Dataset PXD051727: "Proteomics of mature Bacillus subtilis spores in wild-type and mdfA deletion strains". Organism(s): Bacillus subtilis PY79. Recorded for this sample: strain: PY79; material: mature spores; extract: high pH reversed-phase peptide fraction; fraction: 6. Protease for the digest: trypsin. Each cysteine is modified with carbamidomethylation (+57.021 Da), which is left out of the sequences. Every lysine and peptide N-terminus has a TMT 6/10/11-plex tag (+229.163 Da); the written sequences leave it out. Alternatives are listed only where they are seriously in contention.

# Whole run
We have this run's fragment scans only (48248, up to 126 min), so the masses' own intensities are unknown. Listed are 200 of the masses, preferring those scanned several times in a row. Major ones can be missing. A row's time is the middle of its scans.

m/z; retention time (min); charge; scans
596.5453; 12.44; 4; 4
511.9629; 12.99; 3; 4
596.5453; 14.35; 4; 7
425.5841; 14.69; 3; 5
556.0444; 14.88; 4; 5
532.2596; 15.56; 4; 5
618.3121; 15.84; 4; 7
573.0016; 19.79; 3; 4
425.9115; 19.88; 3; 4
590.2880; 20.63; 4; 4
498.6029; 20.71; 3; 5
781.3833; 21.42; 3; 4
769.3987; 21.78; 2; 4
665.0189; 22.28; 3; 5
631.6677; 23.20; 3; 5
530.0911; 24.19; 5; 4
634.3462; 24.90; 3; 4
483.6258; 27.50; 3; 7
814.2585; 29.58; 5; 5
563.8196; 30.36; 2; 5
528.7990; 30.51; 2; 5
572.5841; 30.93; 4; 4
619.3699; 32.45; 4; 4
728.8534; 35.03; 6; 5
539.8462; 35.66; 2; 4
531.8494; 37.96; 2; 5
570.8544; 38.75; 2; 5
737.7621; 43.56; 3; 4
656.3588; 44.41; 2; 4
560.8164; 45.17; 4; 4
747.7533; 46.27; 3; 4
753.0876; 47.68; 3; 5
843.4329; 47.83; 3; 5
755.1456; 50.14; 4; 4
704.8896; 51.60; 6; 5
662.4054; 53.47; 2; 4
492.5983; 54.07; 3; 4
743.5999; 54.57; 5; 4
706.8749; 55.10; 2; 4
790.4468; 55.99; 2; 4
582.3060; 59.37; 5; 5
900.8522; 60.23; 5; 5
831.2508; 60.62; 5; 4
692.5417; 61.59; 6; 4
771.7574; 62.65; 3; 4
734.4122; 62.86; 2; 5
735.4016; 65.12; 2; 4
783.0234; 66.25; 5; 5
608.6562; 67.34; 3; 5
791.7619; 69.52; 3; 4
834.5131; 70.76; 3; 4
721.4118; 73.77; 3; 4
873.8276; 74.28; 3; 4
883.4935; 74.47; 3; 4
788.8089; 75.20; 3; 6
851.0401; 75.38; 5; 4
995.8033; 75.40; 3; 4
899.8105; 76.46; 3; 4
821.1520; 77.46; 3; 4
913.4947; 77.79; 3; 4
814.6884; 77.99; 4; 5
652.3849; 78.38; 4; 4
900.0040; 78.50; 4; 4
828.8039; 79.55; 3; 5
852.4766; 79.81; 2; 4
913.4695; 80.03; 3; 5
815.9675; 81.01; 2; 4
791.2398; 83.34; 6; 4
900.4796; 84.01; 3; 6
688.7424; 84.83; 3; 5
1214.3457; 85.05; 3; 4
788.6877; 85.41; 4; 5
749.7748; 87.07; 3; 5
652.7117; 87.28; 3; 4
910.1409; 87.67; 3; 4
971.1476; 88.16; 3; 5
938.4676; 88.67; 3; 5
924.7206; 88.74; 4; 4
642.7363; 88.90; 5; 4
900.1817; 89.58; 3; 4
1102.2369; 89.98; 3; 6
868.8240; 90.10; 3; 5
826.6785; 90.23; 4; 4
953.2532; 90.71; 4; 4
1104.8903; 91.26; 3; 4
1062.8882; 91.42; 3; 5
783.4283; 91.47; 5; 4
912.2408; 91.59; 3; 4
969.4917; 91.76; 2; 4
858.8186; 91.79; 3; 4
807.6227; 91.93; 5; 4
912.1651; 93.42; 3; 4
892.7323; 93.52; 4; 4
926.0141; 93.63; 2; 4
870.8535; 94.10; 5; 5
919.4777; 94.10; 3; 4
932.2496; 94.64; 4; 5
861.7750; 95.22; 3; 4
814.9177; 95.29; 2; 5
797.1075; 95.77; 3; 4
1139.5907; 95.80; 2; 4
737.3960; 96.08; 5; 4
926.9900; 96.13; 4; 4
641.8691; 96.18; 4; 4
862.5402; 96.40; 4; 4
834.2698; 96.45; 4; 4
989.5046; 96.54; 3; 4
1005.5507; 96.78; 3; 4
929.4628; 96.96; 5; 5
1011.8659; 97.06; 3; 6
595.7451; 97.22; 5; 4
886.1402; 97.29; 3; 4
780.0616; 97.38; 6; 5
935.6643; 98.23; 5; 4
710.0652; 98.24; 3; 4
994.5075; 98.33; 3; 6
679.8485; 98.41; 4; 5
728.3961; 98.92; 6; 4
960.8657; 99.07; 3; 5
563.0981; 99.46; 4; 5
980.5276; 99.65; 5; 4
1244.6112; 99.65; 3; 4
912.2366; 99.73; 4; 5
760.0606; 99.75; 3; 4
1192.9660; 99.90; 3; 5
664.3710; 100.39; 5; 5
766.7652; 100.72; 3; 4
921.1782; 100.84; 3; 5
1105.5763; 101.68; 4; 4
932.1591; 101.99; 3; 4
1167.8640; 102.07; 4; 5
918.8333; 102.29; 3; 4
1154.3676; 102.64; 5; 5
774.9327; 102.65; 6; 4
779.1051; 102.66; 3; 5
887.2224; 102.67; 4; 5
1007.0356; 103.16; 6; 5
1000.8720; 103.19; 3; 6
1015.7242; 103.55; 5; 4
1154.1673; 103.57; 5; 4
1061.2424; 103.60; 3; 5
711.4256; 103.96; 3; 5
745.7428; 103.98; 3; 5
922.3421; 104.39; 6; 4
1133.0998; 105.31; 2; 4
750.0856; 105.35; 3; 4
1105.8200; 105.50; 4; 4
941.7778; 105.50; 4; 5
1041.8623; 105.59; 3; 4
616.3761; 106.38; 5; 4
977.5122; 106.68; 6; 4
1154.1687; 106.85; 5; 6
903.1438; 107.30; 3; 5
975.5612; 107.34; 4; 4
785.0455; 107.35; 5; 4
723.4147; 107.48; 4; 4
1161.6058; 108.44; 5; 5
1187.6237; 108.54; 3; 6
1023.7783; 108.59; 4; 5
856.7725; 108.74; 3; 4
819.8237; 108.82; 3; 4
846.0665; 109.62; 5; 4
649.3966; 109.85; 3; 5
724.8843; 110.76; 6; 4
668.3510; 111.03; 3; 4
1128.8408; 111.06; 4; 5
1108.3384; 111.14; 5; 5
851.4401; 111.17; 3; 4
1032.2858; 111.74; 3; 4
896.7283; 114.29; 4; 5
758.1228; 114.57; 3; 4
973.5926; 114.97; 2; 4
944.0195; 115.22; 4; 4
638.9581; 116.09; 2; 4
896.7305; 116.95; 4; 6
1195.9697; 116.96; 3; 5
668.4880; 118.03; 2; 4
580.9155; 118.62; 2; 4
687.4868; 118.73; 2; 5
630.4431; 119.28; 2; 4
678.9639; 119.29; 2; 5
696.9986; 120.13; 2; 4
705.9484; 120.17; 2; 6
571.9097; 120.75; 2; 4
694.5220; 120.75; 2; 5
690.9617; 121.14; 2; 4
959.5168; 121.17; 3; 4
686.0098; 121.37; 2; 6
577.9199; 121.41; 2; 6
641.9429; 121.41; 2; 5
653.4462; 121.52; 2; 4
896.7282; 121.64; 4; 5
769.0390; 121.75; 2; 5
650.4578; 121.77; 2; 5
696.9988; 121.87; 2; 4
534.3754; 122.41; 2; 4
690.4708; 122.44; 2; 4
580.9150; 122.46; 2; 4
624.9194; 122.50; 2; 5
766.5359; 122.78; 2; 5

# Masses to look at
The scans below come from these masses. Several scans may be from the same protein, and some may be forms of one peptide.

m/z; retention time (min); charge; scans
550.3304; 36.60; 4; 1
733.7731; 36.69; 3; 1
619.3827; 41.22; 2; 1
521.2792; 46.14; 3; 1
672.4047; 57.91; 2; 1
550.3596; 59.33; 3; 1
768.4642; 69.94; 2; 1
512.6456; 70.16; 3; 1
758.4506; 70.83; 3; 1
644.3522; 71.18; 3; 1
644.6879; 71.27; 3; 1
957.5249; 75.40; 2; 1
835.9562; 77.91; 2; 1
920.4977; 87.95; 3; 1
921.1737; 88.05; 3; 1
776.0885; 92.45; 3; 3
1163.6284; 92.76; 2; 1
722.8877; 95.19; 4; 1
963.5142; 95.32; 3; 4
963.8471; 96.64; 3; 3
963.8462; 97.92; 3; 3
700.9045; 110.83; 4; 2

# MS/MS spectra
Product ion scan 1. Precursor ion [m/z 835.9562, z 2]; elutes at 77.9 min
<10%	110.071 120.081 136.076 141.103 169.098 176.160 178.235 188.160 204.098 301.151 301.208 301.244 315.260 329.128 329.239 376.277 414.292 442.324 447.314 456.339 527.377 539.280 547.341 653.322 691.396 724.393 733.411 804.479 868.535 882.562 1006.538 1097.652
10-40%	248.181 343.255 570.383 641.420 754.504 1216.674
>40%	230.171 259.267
Ions assigned:
m/z 204.10: y2
m/z 230.17: tag ion
m/z 301.15: y3
m/z 301.24: a1
m/z 329.13: int. CPA
m/z 329.24: b1
m/z 442.32: b2
m/z 570.38: b3
m/z 641.42: b4
m/z 754.50: b5
m/z 882.56: b6
m/z 1097.65: b9
Rank 1: VLQALQTGGLCPAN, 0.99
From: Putative peroxiredoxin YkuU (ykuU, O34564)

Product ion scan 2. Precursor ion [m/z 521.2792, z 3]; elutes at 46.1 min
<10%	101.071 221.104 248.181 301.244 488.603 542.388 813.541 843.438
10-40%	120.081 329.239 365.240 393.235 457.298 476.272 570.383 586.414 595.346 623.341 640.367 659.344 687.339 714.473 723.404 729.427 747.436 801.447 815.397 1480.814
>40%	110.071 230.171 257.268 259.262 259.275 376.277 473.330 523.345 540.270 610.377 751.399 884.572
Ions assigned:
m/z 101.07: imm. Q
m/z 110.07: imm. H
m/z 120.08: imm. F
m/z 230.17: tag ion
m/z 365.24: a1
m/z 376.28: y1
m/z 393.24: b1
m/z 476.27: b2-CH4SO
m/z 523.35: y2
m/z 540.27: b2
m/z 610.38: y3
m/z 623.34: b3-CH4SO
m/z 659.34: a3
m/z 687.34: b3
m/z 729.43: y4-H2O
m/z 747.44: y4
m/z 751.40: b4-CH4SO
m/z 815.40: b4
Rank 1: YM(+15.99)FQHSFK, 0.99
From: Putative chalcone synthase (bcsA, P54157)

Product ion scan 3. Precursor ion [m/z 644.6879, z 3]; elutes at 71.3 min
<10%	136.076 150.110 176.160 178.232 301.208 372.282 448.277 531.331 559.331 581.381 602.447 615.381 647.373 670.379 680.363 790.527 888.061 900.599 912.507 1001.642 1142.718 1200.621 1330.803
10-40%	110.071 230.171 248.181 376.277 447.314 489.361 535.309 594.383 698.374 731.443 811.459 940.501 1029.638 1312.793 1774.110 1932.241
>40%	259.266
Ions assigned:
m/z 110.07: imm. H
m/z 136.08: imm. Y
m/z 230.17: tag ion
m/z 301.21: b1
m/z 376.28: y1
m/z 447.31: y2
m/z 448.28: b2
m/z 535.31: b3
m/z 594.38: y3
m/z 670.38: a4
m/z 680.36: b4-H2O
m/z 698.37: b4
m/z 731.44: y4
m/z 811.46: b5
m/z 912.51: a6
m/z 940.50: b6
m/z 1200.62: b8
Rank 1: AFSYIEPYHFAK picked at isotope +1, 0.99
From: Penicillin-binding protein 4 (pbpD, P40750)

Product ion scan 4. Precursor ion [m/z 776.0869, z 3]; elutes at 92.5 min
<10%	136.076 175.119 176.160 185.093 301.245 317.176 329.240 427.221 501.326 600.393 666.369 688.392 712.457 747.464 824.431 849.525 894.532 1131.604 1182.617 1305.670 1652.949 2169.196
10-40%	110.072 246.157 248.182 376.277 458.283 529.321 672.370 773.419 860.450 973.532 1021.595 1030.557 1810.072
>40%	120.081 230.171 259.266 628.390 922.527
Ions assigned:
m/z 120.08: imm. F
m/z 175.12: y1
m/z 185.09: int. PS
m/z 230.17: tag ion
m/z 246.16: y2
m/z 301.25: a1
m/z 329.24: b1
m/z 427.22: int. PSIE
m/z 458.28: b2
m/z 501.33: a3
m/z 529.32: b3
m/z 600.39: a4
m/z 628.39: b4
m/z 672.37: y6
m/z 773.42: y7
m/z 860.45: y8
m/z 894.53: a6
m/z 922.53: b6
m/z 973.53: y9
m/z 1021.60: b7
m/z 1030.56: y10
m/z 1131.60: y11
m/z 1305.67: y13
Rank 1: VEAVFFVSSTGLSTPSIEAR, 0.99
From: Putative chalcone synthase (bcsA, P54157)

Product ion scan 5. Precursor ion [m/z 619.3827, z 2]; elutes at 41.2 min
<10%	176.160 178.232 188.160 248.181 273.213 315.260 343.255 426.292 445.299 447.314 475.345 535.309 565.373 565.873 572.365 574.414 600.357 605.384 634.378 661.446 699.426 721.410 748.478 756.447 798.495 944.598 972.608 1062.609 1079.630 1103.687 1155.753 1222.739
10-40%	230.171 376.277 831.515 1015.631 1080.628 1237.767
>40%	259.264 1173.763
Ions assigned:
m/z 230.17: tag ion
m/z 315.26: a1
m/z 343.26: b1
m/z 376.28: y1
m/z 426.29: b2-CH4SO
m/z 475.35: y2
m/z 574.41: y3
m/z 600.36: b4-CH4SO
m/z 661.45: y4
m/z 699.43: b5-CH4SO
m/z 748.48: y5
m/z 798.50: b6-CH4SO
m/z 831.52: y6-CH4SO
m/z 1237.77: precursor
Rank 1: LM(+15.99)SSVVK, 0.90
From: Penicillin-binding protein 4 (pbpD, P40750)

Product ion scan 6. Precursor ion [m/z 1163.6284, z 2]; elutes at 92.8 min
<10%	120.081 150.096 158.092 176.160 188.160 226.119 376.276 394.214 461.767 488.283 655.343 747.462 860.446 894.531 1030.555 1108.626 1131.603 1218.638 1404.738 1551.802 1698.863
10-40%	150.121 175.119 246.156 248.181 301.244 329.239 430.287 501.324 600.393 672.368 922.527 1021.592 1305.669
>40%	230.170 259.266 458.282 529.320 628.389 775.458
Same neutral mass as scan 4, at another charge and at about the same time. Shared peaks include scan 4's b7, y1, y2, y6, y8, y10, y11 and y13.
Ions assigned:
m/z 120.08: imm. F
m/z 158.09: y1-NH3
m/z 175.12: y1
m/z 230.17: tag ion
m/z 246.16: y2
m/z 301.24: a1
m/z 329.24: b1
m/z 394.21: int. VFF
m/z 430.29: a2
m/z 458.28: b2
m/z 488.28: y4
m/z 501.32: a3
m/z 529.32: b3
m/z 600.39: a4
m/z 628.39: b4
m/z 655.34: y6-NH3
m/z 672.37: y6
m/z 747.46: a5
m/z 775.46: b5
m/z 860.45: y8
m/z 894.53: a6
m/z 922.53: b6
m/z 1021.59: b7
m/z 1030.56: y10
m/z 1108.63: b8
m/z 1131.60: y11
m/z 1218.64: y12
m/z 1305.67: y13
m/z 1404.74: y14
m/z 1551.80: y15
m/z 1698.86: y16
Rank 1: VEAVFFVSSTGLSTPSIEAR, 0.99
From: Putative chalcone synthase (bcsA, P54157)

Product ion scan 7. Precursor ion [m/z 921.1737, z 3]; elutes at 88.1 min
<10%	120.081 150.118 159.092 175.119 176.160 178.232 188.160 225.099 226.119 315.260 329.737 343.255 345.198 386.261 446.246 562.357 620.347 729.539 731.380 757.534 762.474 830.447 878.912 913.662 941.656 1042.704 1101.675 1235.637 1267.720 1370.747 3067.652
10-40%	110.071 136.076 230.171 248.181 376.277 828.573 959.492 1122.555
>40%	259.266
Ions assigned:
m/z 110.07: imm. H
m/z 136.08: imm. Y
m/z 159.09: imm. W
m/z 230.17: tag ion
m/z 345.20: b1
m/z 376.28: y1
m/z 446.25: b2
m/z 562.36: y2
m/z 731.38: b5
m/z 762.47: y4
m/z 830.45: b6
m/z 959.49: b7
m/z 1122.56: b8
m/z 1235.64: b9
Rank 1: DTPTSVEYLHSISPQLSIWK picked at isotope +2, 0.98
From: Penicillin-binding protein 4 (pbpD, P40750)

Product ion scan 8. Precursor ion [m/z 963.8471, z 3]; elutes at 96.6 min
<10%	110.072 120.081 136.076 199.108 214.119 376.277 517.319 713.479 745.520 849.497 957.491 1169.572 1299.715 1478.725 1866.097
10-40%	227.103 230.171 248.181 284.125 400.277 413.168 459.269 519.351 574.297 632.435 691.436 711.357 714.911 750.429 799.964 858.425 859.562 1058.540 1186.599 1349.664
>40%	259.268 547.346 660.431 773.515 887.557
Ions assigned:
m/z 110.07: imm. H
m/z 120.08: imm. F
m/z 136.08: imm. Y
m/z 199.11: int. PE-CO
m/z 227.10: int. PE
m/z 230.17: tag ion
m/z 284.13: int. PEG
m/z 400.28: b2
m/z 413.17: int. PEGE
m/z 459.27: y4
m/z 519.35: a3
m/z 547.35: b3
m/z 574.30: y5
m/z 632.44: a4
m/z 660.43: b4
m/z 711.36: y6
m/z 745.52: a5
m/z 773.52: b5
m/z 858.43: y7
m/z 859.56: a6
m/z 887.56: b6
m/z 957.49: y8
m/z 1058.54: y9
m/z 1169.57: y10-NH3
m/z 1186.60: y10
m/z 1299.72: b10
m/z 1349.66: y11
Rank 1: GLFIINPEGELQYQTVFHN(+0.98)NIGR, 0.98
From: Putative peroxiredoxin YkuU (ykuU, O34564)

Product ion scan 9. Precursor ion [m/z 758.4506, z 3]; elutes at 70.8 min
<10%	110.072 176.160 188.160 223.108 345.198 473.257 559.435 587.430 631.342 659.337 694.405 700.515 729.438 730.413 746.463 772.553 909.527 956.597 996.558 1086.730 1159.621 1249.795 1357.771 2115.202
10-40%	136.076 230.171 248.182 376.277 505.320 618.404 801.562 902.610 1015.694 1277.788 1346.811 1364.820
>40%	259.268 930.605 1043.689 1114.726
Ions assigned:
m/z 136.08: imm. Y
m/z 230.17: tag ion
m/z 376.28: y1
m/z 505.32: y2
m/z 559.44: a1
m/z 587.43: b1
m/z 618.40: y3
m/z 700.52: b2
m/z 729.44: y4-NH3
m/z 746.46: y4
m/z 801.56: b3
m/z 902.61: a4
m/z 909.53: y5
m/z 930.61: b4
m/z 996.56: y6
m/z 1015.69: a5
m/z 1043.69: b5
m/z 1086.73: a6
m/z 1114.73: b6
m/z 1159.62: y7
m/z 1249.80: a7
m/z 1277.79: b7
m/z 1346.81: b8-H2O
m/z 1364.82: b8
Rank 1: KLTELAYSYQLEK, 0.99
From: Penicillin-binding protein 4 (pbpD, P40750)

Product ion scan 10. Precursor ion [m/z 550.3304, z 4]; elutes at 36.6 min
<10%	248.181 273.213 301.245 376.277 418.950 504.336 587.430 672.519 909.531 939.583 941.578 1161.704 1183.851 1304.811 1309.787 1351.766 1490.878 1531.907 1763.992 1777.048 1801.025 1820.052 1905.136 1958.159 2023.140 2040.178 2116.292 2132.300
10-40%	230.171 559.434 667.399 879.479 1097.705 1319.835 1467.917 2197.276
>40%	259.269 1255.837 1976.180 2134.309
Ions assigned:
m/z 230.17: tag ion
m/z 376.28: y1
m/z 504.34: y2
m/z 559.43: a1
m/z 587.43: b1
m/z 667.40: y3
m/z 672.52: a2
m/z 879.48: y5
m/z 1255.84: b5-CH4SO
m/z 1319.84: b5
m/z 1351.77: y7
m/z 1467.92: b7-CH4SO
m/z 1531.91: b7
Rank 1: KLM(+15.99)KDPDYQK, 0.99
From: Spore germination protein GerD (gerD, P16450)

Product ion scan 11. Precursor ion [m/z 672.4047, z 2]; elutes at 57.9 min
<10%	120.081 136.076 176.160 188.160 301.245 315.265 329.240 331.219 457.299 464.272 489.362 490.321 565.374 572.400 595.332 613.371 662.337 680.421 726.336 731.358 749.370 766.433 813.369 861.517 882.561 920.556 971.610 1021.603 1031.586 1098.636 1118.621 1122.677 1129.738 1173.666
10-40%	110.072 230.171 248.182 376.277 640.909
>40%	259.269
Ions assigned:
m/z 136.08: imm. Y
m/z 230.17: tag ion
m/z 331.22: b1
m/z 376.28: y1
m/z 489.36: y2
m/z 572.40: y3-CH4SO
m/z 595.33: b3
Rank 1: TYTIM(+15.99)LK, 0.50
From: Alpha-amylase (amyE, P00691), if the peptide is right

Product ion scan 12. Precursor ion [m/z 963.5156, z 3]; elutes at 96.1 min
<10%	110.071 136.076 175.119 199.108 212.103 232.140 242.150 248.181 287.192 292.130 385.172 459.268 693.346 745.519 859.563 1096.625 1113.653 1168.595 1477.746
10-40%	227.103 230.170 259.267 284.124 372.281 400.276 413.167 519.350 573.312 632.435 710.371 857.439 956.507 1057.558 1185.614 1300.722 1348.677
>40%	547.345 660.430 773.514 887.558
Compared with scan 8, the neutral mass is about 0.99 Da lighter. Shared peaks include scan 8's b2, b3, b4, b5, b6 and y4. Shifted by that mass: scan 8's y5 to 573.31, y6 to 710.37, y7 to 857.44, y8 to 956.51, y9 to 1057.56.
Ions assigned:
m/z 110.07: imm. H
m/z 136.08: imm. Y
m/z 175.12: y1
m/z 199.11: int. PE-CO
m/z 212.10: int. NP
m/z 227.10: int. PE
m/z 230.17: tag ion
m/z 232.14: y2
m/z 242.15: int. LQ
m/z 284.12: int. PEG
m/z 287.19: b1
m/z 292.13: int. QY
m/z 372.28: a2
m/z 400.28: b2
m/z 413.17: int. PEGE
m/z 459.27: y4
m/z 519.35: a3
m/z 547.35: b3
m/z 573.31: y5
m/z 632.44: a4
m/z 660.43: b4
m/z 693.35: y6-NH3
m/z 710.37: y6
m/z 745.52: a5
m/z 773.51: b5
m/z 857.44: y7
m/z 859.56: a6
m/z 887.56: b6
m/z 956.51: y8
m/z 1057.56: y9
m/z 1096.63: b8-NH3
m/z 1113.65: b8
m/z 1168.60: y10-NH3
m/z 1185.61: y10
m/z 1348.68: y11
Rank 1: GLFIINPEGELQYQTVFHNNIGR, 0.99
From: Putative peroxiredoxin YkuU (ykuU, O34564)

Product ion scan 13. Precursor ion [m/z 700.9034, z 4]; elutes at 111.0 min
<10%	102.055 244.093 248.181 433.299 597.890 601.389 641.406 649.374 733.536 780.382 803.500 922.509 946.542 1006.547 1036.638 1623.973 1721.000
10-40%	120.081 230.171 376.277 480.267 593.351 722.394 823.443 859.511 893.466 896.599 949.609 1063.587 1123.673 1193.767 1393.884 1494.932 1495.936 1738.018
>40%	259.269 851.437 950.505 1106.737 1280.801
Ions assigned:
m/z 102.06: imm. E
m/z 230.17: tag ion
m/z 244.09: int. NE
m/z 376.28: y1
m/z 480.27: b2
m/z 593.35: b3
m/z 722.39: b4
m/z 733.54: y2
m/z 823.44: a5
m/z 851.44: b5
m/z 896.60: y3
m/z 922.51: a6
m/z 950.51: b6
m/z 1063.59: b7
m/z 1106.74: y5
m/z 1193.77: y6
m/z 1280.80: y7
m/z 1393.88: y8
m/z 1494.93: y9
m/z 1495.94: y9 13C
m/z 1623.97: y10
m/z 1721.00: y11-NH3
m/z 1738.02: y11
Rank 1: SYLEEVINETLSSPLYKK, 0.99
From: Spore germination protein GerD (gerD, P16450)

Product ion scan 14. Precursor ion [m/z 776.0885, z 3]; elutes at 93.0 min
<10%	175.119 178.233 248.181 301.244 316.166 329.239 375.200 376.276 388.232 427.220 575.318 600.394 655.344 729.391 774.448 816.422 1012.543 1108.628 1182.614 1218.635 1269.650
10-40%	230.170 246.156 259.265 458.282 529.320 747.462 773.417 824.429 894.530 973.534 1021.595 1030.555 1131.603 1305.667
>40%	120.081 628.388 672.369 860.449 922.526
The same neutral mass as scan 6, in a different charge state and at about the same time. Recurring here: scan 6's y1, y2, y6, y8, y10, y11, y12 and y13.
Ions assigned:
m/z 120.08: imm. F
m/z 175.12: y1
m/z 230.17: tag ion
m/z 246.16: y2
m/z 301.24: a1
m/z 329.24: b1
m/z 375.20: y3
m/z 427.22: int. PSIE
m/z 458.28: b2
m/z 529.32: b3
m/z 575.32: y5
m/z 600.39: a4
m/z 628.39: b4
m/z 655.34: y6-NH3
m/z 672.37: y6
m/z 773.42: y7
m/z 860.45: y8
m/z 894.53: a6
m/z 922.53: b6
m/z 973.53: y9
m/z 1012.54: y10-H2O
m/z 1021.60: b7
m/z 1030.56: y10
m/z 1108.63: b8
m/z 1131.60: y11
m/z 1218.64: y12
m/z 1305.67: y13
Rank 1: VEAVFFVSSTGLSTPSIEAR, 0.99
From: Putative chalcone synthase (bcsA, P54157)

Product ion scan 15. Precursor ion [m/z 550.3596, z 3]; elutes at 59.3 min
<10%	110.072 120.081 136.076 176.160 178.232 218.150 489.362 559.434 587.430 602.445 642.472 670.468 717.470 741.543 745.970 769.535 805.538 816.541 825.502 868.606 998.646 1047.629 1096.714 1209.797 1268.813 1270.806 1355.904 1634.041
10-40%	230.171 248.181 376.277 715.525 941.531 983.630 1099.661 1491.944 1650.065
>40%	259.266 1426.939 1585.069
Ions assigned:
m/z 230.17: tag ion
m/z 376.28: y1
m/z 489.36: y2
m/z 559.43: a1
m/z 587.43: b1
m/z 602.45: y3
m/z 670.47: b2-CH4SO
m/z 717.47: y4
m/z 769.54: b3-CH4SO
m/z 805.54: a3
m/z 816.54: y5
m/z 868.61: b4-CH4SO
m/z 983.63: b5-CH4SO
m/z 998.65: y7-CH4SO
m/z 1047.63: b5
m/z 1096.71: b6-CH4SO
m/z 1209.80: b7-CH4SO
Rank 1: KM(+15.99)VVDILK, 0.90
From: Spore germination protein GerD (gerD, P16450)

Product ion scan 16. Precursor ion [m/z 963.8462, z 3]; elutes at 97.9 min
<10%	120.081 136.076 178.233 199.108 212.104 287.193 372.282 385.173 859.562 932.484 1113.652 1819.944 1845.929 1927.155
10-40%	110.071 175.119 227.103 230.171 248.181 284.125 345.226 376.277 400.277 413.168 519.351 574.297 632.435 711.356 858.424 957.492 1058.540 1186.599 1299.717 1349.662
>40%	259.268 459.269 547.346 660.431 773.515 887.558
The same precursor as scan 8. Shared peaks include that scan's y4, y5, y6, y7, y8, y9, y10 and y11.
Ions assigned:
m/z 110.07: imm. H
m/z 120.08: imm. F
m/z 136.08: imm. Y
m/z 175.12: y1
m/z 199.11: int. PE-CO
m/z 212.10: int. NP
m/z 227.10: int. PE
m/z 230.17: tag ion
m/z 284.13: int. PEG
m/z 287.19: b1
m/z 345.23: y3
m/z 372.28: a2
m/z 400.28: b2
m/z 413.17: int. PEGE
m/z 459.27: y4
m/z 519.35: a3
m/z 547.35: b3
m/z 574.30: y5
m/z 632.44: a4
m/z 660.43: b4
m/z 711.36: y6
m/z 773.52: b5
m/z 858.42: y7
m/z 859.56: a6
m/z 887.56: b6
m/z 957.49: y8
m/z 1058.54: y9
m/z 1113.65: b8
m/z 1186.60: y10
m/z 1299.72: b10
m/z 1349.66: y11
Rank 1: GLFIINPEGELQYQTVFHN(+0.98)NIGR, 0.95; or GLFIINPEGELQYQTVFHNN(+0.98)IGR, 0.05
From: Putative peroxiredoxin YkuU (ykuU, O34564)

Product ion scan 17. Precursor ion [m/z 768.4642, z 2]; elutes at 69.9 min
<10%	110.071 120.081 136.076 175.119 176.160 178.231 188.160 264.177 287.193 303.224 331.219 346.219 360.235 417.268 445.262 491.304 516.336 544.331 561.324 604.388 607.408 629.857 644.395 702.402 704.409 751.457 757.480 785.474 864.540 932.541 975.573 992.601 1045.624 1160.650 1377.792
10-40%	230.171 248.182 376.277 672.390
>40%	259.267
Ions assigned:
m/z 120.08: imm. F
m/z 230.17: tag ion
m/z 303.22: a1
m/z 331.22: b1
m/z 376.28: y1
m/z 417.27: a2
m/z 445.26: b2
m/z 491.30: y2
m/z 516.34: a3
m/z 544.33: b3
m/z 604.39: y3
m/z 644.40: a4
m/z 672.39: b4
m/z 751.46: y4
m/z 757.48: a5
m/z 785.47: b5
m/z 864.54: y5
m/z 932.54: b6
m/z 975.57: y6-NH3
m/z 992.60: y6
m/z 1045.62: b7
m/z 1160.65: b8
Rank 1: TNVQIFLDK, 0.99
From: Putative chalcone synthase (bcsA, P54157)

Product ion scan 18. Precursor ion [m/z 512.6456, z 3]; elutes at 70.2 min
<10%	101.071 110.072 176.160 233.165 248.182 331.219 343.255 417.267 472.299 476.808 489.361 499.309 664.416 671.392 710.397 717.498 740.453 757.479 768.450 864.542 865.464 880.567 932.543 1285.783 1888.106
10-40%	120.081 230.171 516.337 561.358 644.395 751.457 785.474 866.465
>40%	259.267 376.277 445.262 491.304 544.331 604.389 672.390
The same neutral mass as scan 17, at another charge and at about the same time. Recurring here: scan 17's b4, b5, b6, y1, y2, y3, y4 and y5.
Ions assigned:
m/z 101.07: imm. Q
m/z 120.08: imm. F
m/z 230.17: tag ion
m/z 331.22: b1
m/z 376.28: y1
m/z 417.27: a2
m/z 445.26: b2
m/z 491.30: y2
m/z 516.34: a3
m/z 544.33: b3
m/z 604.39: y3
m/z 644.40: a4
m/z 672.39: b4
m/z 751.46: y4
m/z 757.48: a5
m/z 768.45: b5-NH3
m/z 785.47: b5
m/z 864.54: y5
m/z 932.54: b6
Rank 1: TNVQIFLDK, 0.99
From: Putative chalcone synthase (bcsA, P54157)

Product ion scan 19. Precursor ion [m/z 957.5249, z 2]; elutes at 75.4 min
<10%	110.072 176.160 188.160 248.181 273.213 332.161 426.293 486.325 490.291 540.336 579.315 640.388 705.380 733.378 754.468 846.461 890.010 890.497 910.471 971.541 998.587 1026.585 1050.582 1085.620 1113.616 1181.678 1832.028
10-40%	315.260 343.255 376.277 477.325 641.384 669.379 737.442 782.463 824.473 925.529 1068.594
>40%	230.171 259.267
Ions assigned:
m/z 230.17: tag ion
m/z 315.26: a1
m/z 332.16: int. PFS
m/z 343.26: b1
m/z 376.28: y1
m/z 426.29: b2-CH4SO
m/z 477.33: y2
m/z 490.29: b2
m/z 540.34: b3-CH4SO
m/z 640.39: y3
m/z 669.38: b4-CH4SO
m/z 705.38: a4
m/z 733.38: b4
m/z 737.44: y4
m/z 782.46: b5-CH4SO
m/z 824.47: y5
m/z 846.46: b5
m/z 925.53: precursor-CH4SO(2+)
m/z 971.54: y6
m/z 1026.59: b7-CH4SO
m/z 1050.58: y7-H2O
m/z 1068.59: y7
m/z 1113.62: b8-CH4SO
m/z 1181.68: y8
Rank 1: LM(+15.99)NELPFSPYTK, 0.99
From: Putative chalcone synthase (bcsA, P54157)

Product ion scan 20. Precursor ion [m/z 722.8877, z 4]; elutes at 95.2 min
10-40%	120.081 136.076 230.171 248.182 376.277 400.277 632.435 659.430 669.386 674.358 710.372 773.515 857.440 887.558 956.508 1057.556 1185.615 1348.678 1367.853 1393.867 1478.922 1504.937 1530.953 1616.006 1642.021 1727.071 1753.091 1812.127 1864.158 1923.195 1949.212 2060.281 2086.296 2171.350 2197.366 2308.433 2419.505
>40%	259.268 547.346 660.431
Same neutral mass as scan 12, in a different charge state. Recurring here: that scan's b5, b6, y6, y7, y8, y9, y10 and y11.
Ions assigned:
m/z 120.08: imm. F
m/z 136.08: imm. Y
m/z 230.17: tag ion
m/z 400.28: b2
m/z 547.35: b3
m/z 632.44: a4
m/z 660.43: b4
m/z 710.37: y6
m/z 773.52: b5
m/z 857.44: y7
m/z 887.56: b6
m/z 956.51: y8
m/z 1057.56: y9
m/z 1185.62: y10
m/z 1348.68: y11
Rank 1: GLFIINPEGELQYQTVFHNNIGR, 0.99
From: Putative peroxiredoxin YkuU (ykuU, O34564)

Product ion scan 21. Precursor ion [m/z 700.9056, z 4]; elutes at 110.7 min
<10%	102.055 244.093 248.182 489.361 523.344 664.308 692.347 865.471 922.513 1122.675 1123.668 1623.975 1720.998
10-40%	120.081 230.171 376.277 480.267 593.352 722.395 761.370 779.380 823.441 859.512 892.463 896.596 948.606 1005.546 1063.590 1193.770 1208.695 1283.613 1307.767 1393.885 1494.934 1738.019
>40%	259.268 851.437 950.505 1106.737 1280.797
Same precursor as scan 13 and at about the same time. Shared peaks include that scan's y3, y5, y6, y7, y8, y9, y10 and y11.
Ions assigned:
m/z 102.06: imm. E
m/z 230.17: tag ion
m/z 244.09: int. NE
m/z 376.28: y1
m/z 480.27: b2
m/z 593.35: b3
m/z 722.40: b4
m/z 823.44: a5
m/z 851.44: b5
m/z 896.60: y3
m/z 922.51: a6
m/z 950.51: b6
m/z 1063.59: b7
m/z 1106.74: y5
m/z 1193.77: y6
m/z 1280.80: y7
m/z 1393.89: y8
m/z 1494.93: y9
m/z 1623.98: y10
m/z 1721.00: y11-NH3
m/z 1738.02: y11
Rank 1: SYLEEVINETLSSPLYKK, 0.99
From: Spore germination protein GerD (gerD, P16450)

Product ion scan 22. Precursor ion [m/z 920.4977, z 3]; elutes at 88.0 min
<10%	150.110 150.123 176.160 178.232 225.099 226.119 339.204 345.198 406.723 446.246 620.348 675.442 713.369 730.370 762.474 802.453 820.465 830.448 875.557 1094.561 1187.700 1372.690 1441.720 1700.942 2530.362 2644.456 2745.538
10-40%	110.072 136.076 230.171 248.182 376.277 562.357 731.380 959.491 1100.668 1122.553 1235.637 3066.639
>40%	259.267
Ions assigned:
m/z 110.07: imm. H
m/z 136.08: imm. Y
m/z 225.10: int. HS
m/z 226.12: int. PQ
m/z 230.17: tag ion
m/z 339.20: int. PQL
m/z 345.20: b1
m/z 376.28: y1
m/z 446.25: b2
m/z 562.36: y2
m/z 675.44: y3
m/z 713.37: b5-H2O
m/z 730.37: b11(2+)
m/z 731.38: b5
m/z 762.47: y4
m/z 802.45: a6
m/z 830.45: b6
m/z 875.56: y5
m/z 959.49: b7
m/z 1094.56: a8
m/z 1100.67: y7
m/z 1122.55: b8
m/z 1187.70: y8
m/z 1235.64: b9
m/z 1372.69: b10
m/z 1441.72: b11-H2O
Rank 1: DTPTSVEYLHSISPQLSIWK, 0.90
From: Penicillin-binding protein 4 (pbpD, P40750)

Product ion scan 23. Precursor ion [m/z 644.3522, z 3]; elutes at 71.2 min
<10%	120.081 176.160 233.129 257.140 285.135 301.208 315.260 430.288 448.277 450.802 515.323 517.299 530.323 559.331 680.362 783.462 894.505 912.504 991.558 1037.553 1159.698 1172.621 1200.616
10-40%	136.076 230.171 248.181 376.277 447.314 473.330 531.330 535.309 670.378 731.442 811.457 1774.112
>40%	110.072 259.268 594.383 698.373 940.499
Ions assigned:
m/z 110.07: imm. H
m/z 120.08: imm. F
m/z 136.08: imm. Y
m/z 230.17: tag ion
m/z 257.14: int. HF-CO
m/z 285.14: int. HF
m/z 301.21: b1
m/z 376.28: y1
m/z 430.29: y2-NH3
m/z 447.31: y2
m/z 448.28: b2
m/z 517.30: b3-H2O
m/z 535.31: b3
m/z 594.38: y3
m/z 670.38: a4
m/z 680.36: b4-H2O
m/z 698.37: b4
m/z 731.44: y4
m/z 783.46: a5
m/z 811.46: b5
m/z 894.51: y5
m/z 912.50: a6
m/z 940.50: b6
m/z 991.56: y6
m/z 1037.55: b7
m/z 1172.62: a8
m/z 1200.62: b8
Rank 1: AFSYIEPYHFAK, 0.99
From: Penicillin-binding protein 4 (pbpD, P40750)

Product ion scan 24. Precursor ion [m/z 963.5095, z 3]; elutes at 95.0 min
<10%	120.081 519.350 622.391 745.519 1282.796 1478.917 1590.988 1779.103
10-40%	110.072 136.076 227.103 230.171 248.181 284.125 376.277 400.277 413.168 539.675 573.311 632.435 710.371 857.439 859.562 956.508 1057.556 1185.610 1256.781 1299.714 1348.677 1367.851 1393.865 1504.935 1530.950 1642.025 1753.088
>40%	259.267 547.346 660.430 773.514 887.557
Same neutral mass as scan 20, at another charge and at about the same time. The peaks in common include that scan's b5, b6, y6, y7, y8, y9, y10 and y11.
Ions assigned:
m/z 110.07: imm. H
m/z 120.08: imm. F
m/z 136.08: imm. Y
m/z 227.10: int. PE
m/z 230.17: tag ion
m/z 284.13: int. PEG
m/z 400.28: b2
m/z 413.17: int. PEGE
m/z 519.35: a3
m/z 547.35: b3
m/z 573.31: y5
m/z 632.44: a4
m/z 660.43: b4
m/z 710.37: y6
m/z 745.52: a5
m/z 773.51: b5
m/z 857.44: y7
m/z 859.56: a6
m/z 887.56: b6
m/z 956.51: y8
m/z 1057.56: y9
m/z 1185.61: y10
m/z 1299.71: b10
m/z 1348.68: y11
Rank 1: GLFIINPEGELQYQTVFHNNIGR, 0.99
From: Putative peroxiredoxin YkuU (ykuU, O34564)

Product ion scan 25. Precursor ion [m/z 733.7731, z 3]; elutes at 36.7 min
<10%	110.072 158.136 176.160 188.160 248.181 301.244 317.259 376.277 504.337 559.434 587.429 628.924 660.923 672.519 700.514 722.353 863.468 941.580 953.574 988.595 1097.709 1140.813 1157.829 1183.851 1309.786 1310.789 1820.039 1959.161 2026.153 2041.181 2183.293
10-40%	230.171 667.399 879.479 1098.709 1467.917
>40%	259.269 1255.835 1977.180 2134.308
Ions assigned:
m/z 230.17: tag ion
m/z 376.28: y1
m/z 504.34: y2
m/z 559.43: a1
m/z 587.43: b1
m/z 667.40: y3
m/z 672.52: a2
m/z 700.51: b2
m/z 879.48: y5
m/z 1140.81: b4-CH4SO
m/z 1255.84: b5-CH4SO
m/z 1467.92: b7-CH4SO
Rank 1: KLM(+15.99)KDPDYQK picked at isotope +1, 0.90
From: Spore germination protein GerD (gerD, P16450)

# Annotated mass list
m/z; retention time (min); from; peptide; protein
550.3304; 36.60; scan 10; KLM(+15.99)KDPDYQK; gerD
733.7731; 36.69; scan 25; KLM(+15.99)KDPDYQK picked at isotope +1; gerD
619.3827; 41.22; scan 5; LM(+15.99)SSVVK; pbpD
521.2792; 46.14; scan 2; YM(+15.99)FQHSFK; bcsA
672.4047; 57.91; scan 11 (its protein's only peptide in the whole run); TYTIM(+15.99)LK (uncertain); amyE, if the peptide is right (rests on one peptide)
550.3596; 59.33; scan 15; KM(+15.99)VVDILK; gerD
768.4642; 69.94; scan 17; TNVQIFLDK; bcsA
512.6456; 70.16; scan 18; TNVQIFLDK; bcsA
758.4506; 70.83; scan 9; KLTELAYSYQLEK; pbpD
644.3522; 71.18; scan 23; AFSYIEPYHFAK; pbpD
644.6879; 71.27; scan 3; AFSYIEPYHFAK picked at isotope +1; pbpD
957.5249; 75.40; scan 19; LM(+15.99)NELPFSPYTK; bcsA
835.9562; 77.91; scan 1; VLQALQTGGLCPAN; ykuU
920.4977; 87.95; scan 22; DTPTSVEYLHSISPQLSIWK; pbpD
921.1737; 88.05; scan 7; DTPTSVEYLHSISPQLSIWK picked at isotope +2; pbpD
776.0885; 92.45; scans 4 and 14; VEAVFFVSSTGLSTPSIEAR; bcsA
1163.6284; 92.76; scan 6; VEAVFFVSSTGLSTPSIEAR; bcsA
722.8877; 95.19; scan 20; GLFIINPEGELQYQTVFHNNIGR; ykuU
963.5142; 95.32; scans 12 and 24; GLFIINPEGELQYQTVFHNNIGR; ykuU
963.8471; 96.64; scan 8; GLFIINPEGELQYQTVFHN(+0.98)NIGR; ykuU
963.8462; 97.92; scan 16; GLFIINPEGELQYQTVFHN(+0.98)NIGR (site uncertain); ykuU
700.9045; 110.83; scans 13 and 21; SYLEEVINETLSSPLYKK; gerD

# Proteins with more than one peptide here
- Scans 1, 8, 12, 16, 20 and 24: 2 peptides of Putative peroxiredoxin YkuU (ykuU, O34564). These scans cover residues 129-151 and 159-172 of its 180 residues.
- Scans 2, 4, 6, 14, 17, 18 and 19: 4 peptides of Putative chalcone synthase (bcsA, P54157). These scans cover residues 27-34, 104-135 and 263-271 of its 365 residues.
- Scans 3, 5, 7, 9, 22 and 23: 4 peptides of Penicillin-binding protein 4 (pbpD, P40750). These scans cover residues 150-162, 460-471, 547-553 and 598-617 of its 624 residues.
- Scans 10, 13, 15, 21 and 25: 3 peptides of Spore germination protein GerD (gerD, P16450). These scans cover residues 36-43, 115-124 and 150-167 of its 185 residues.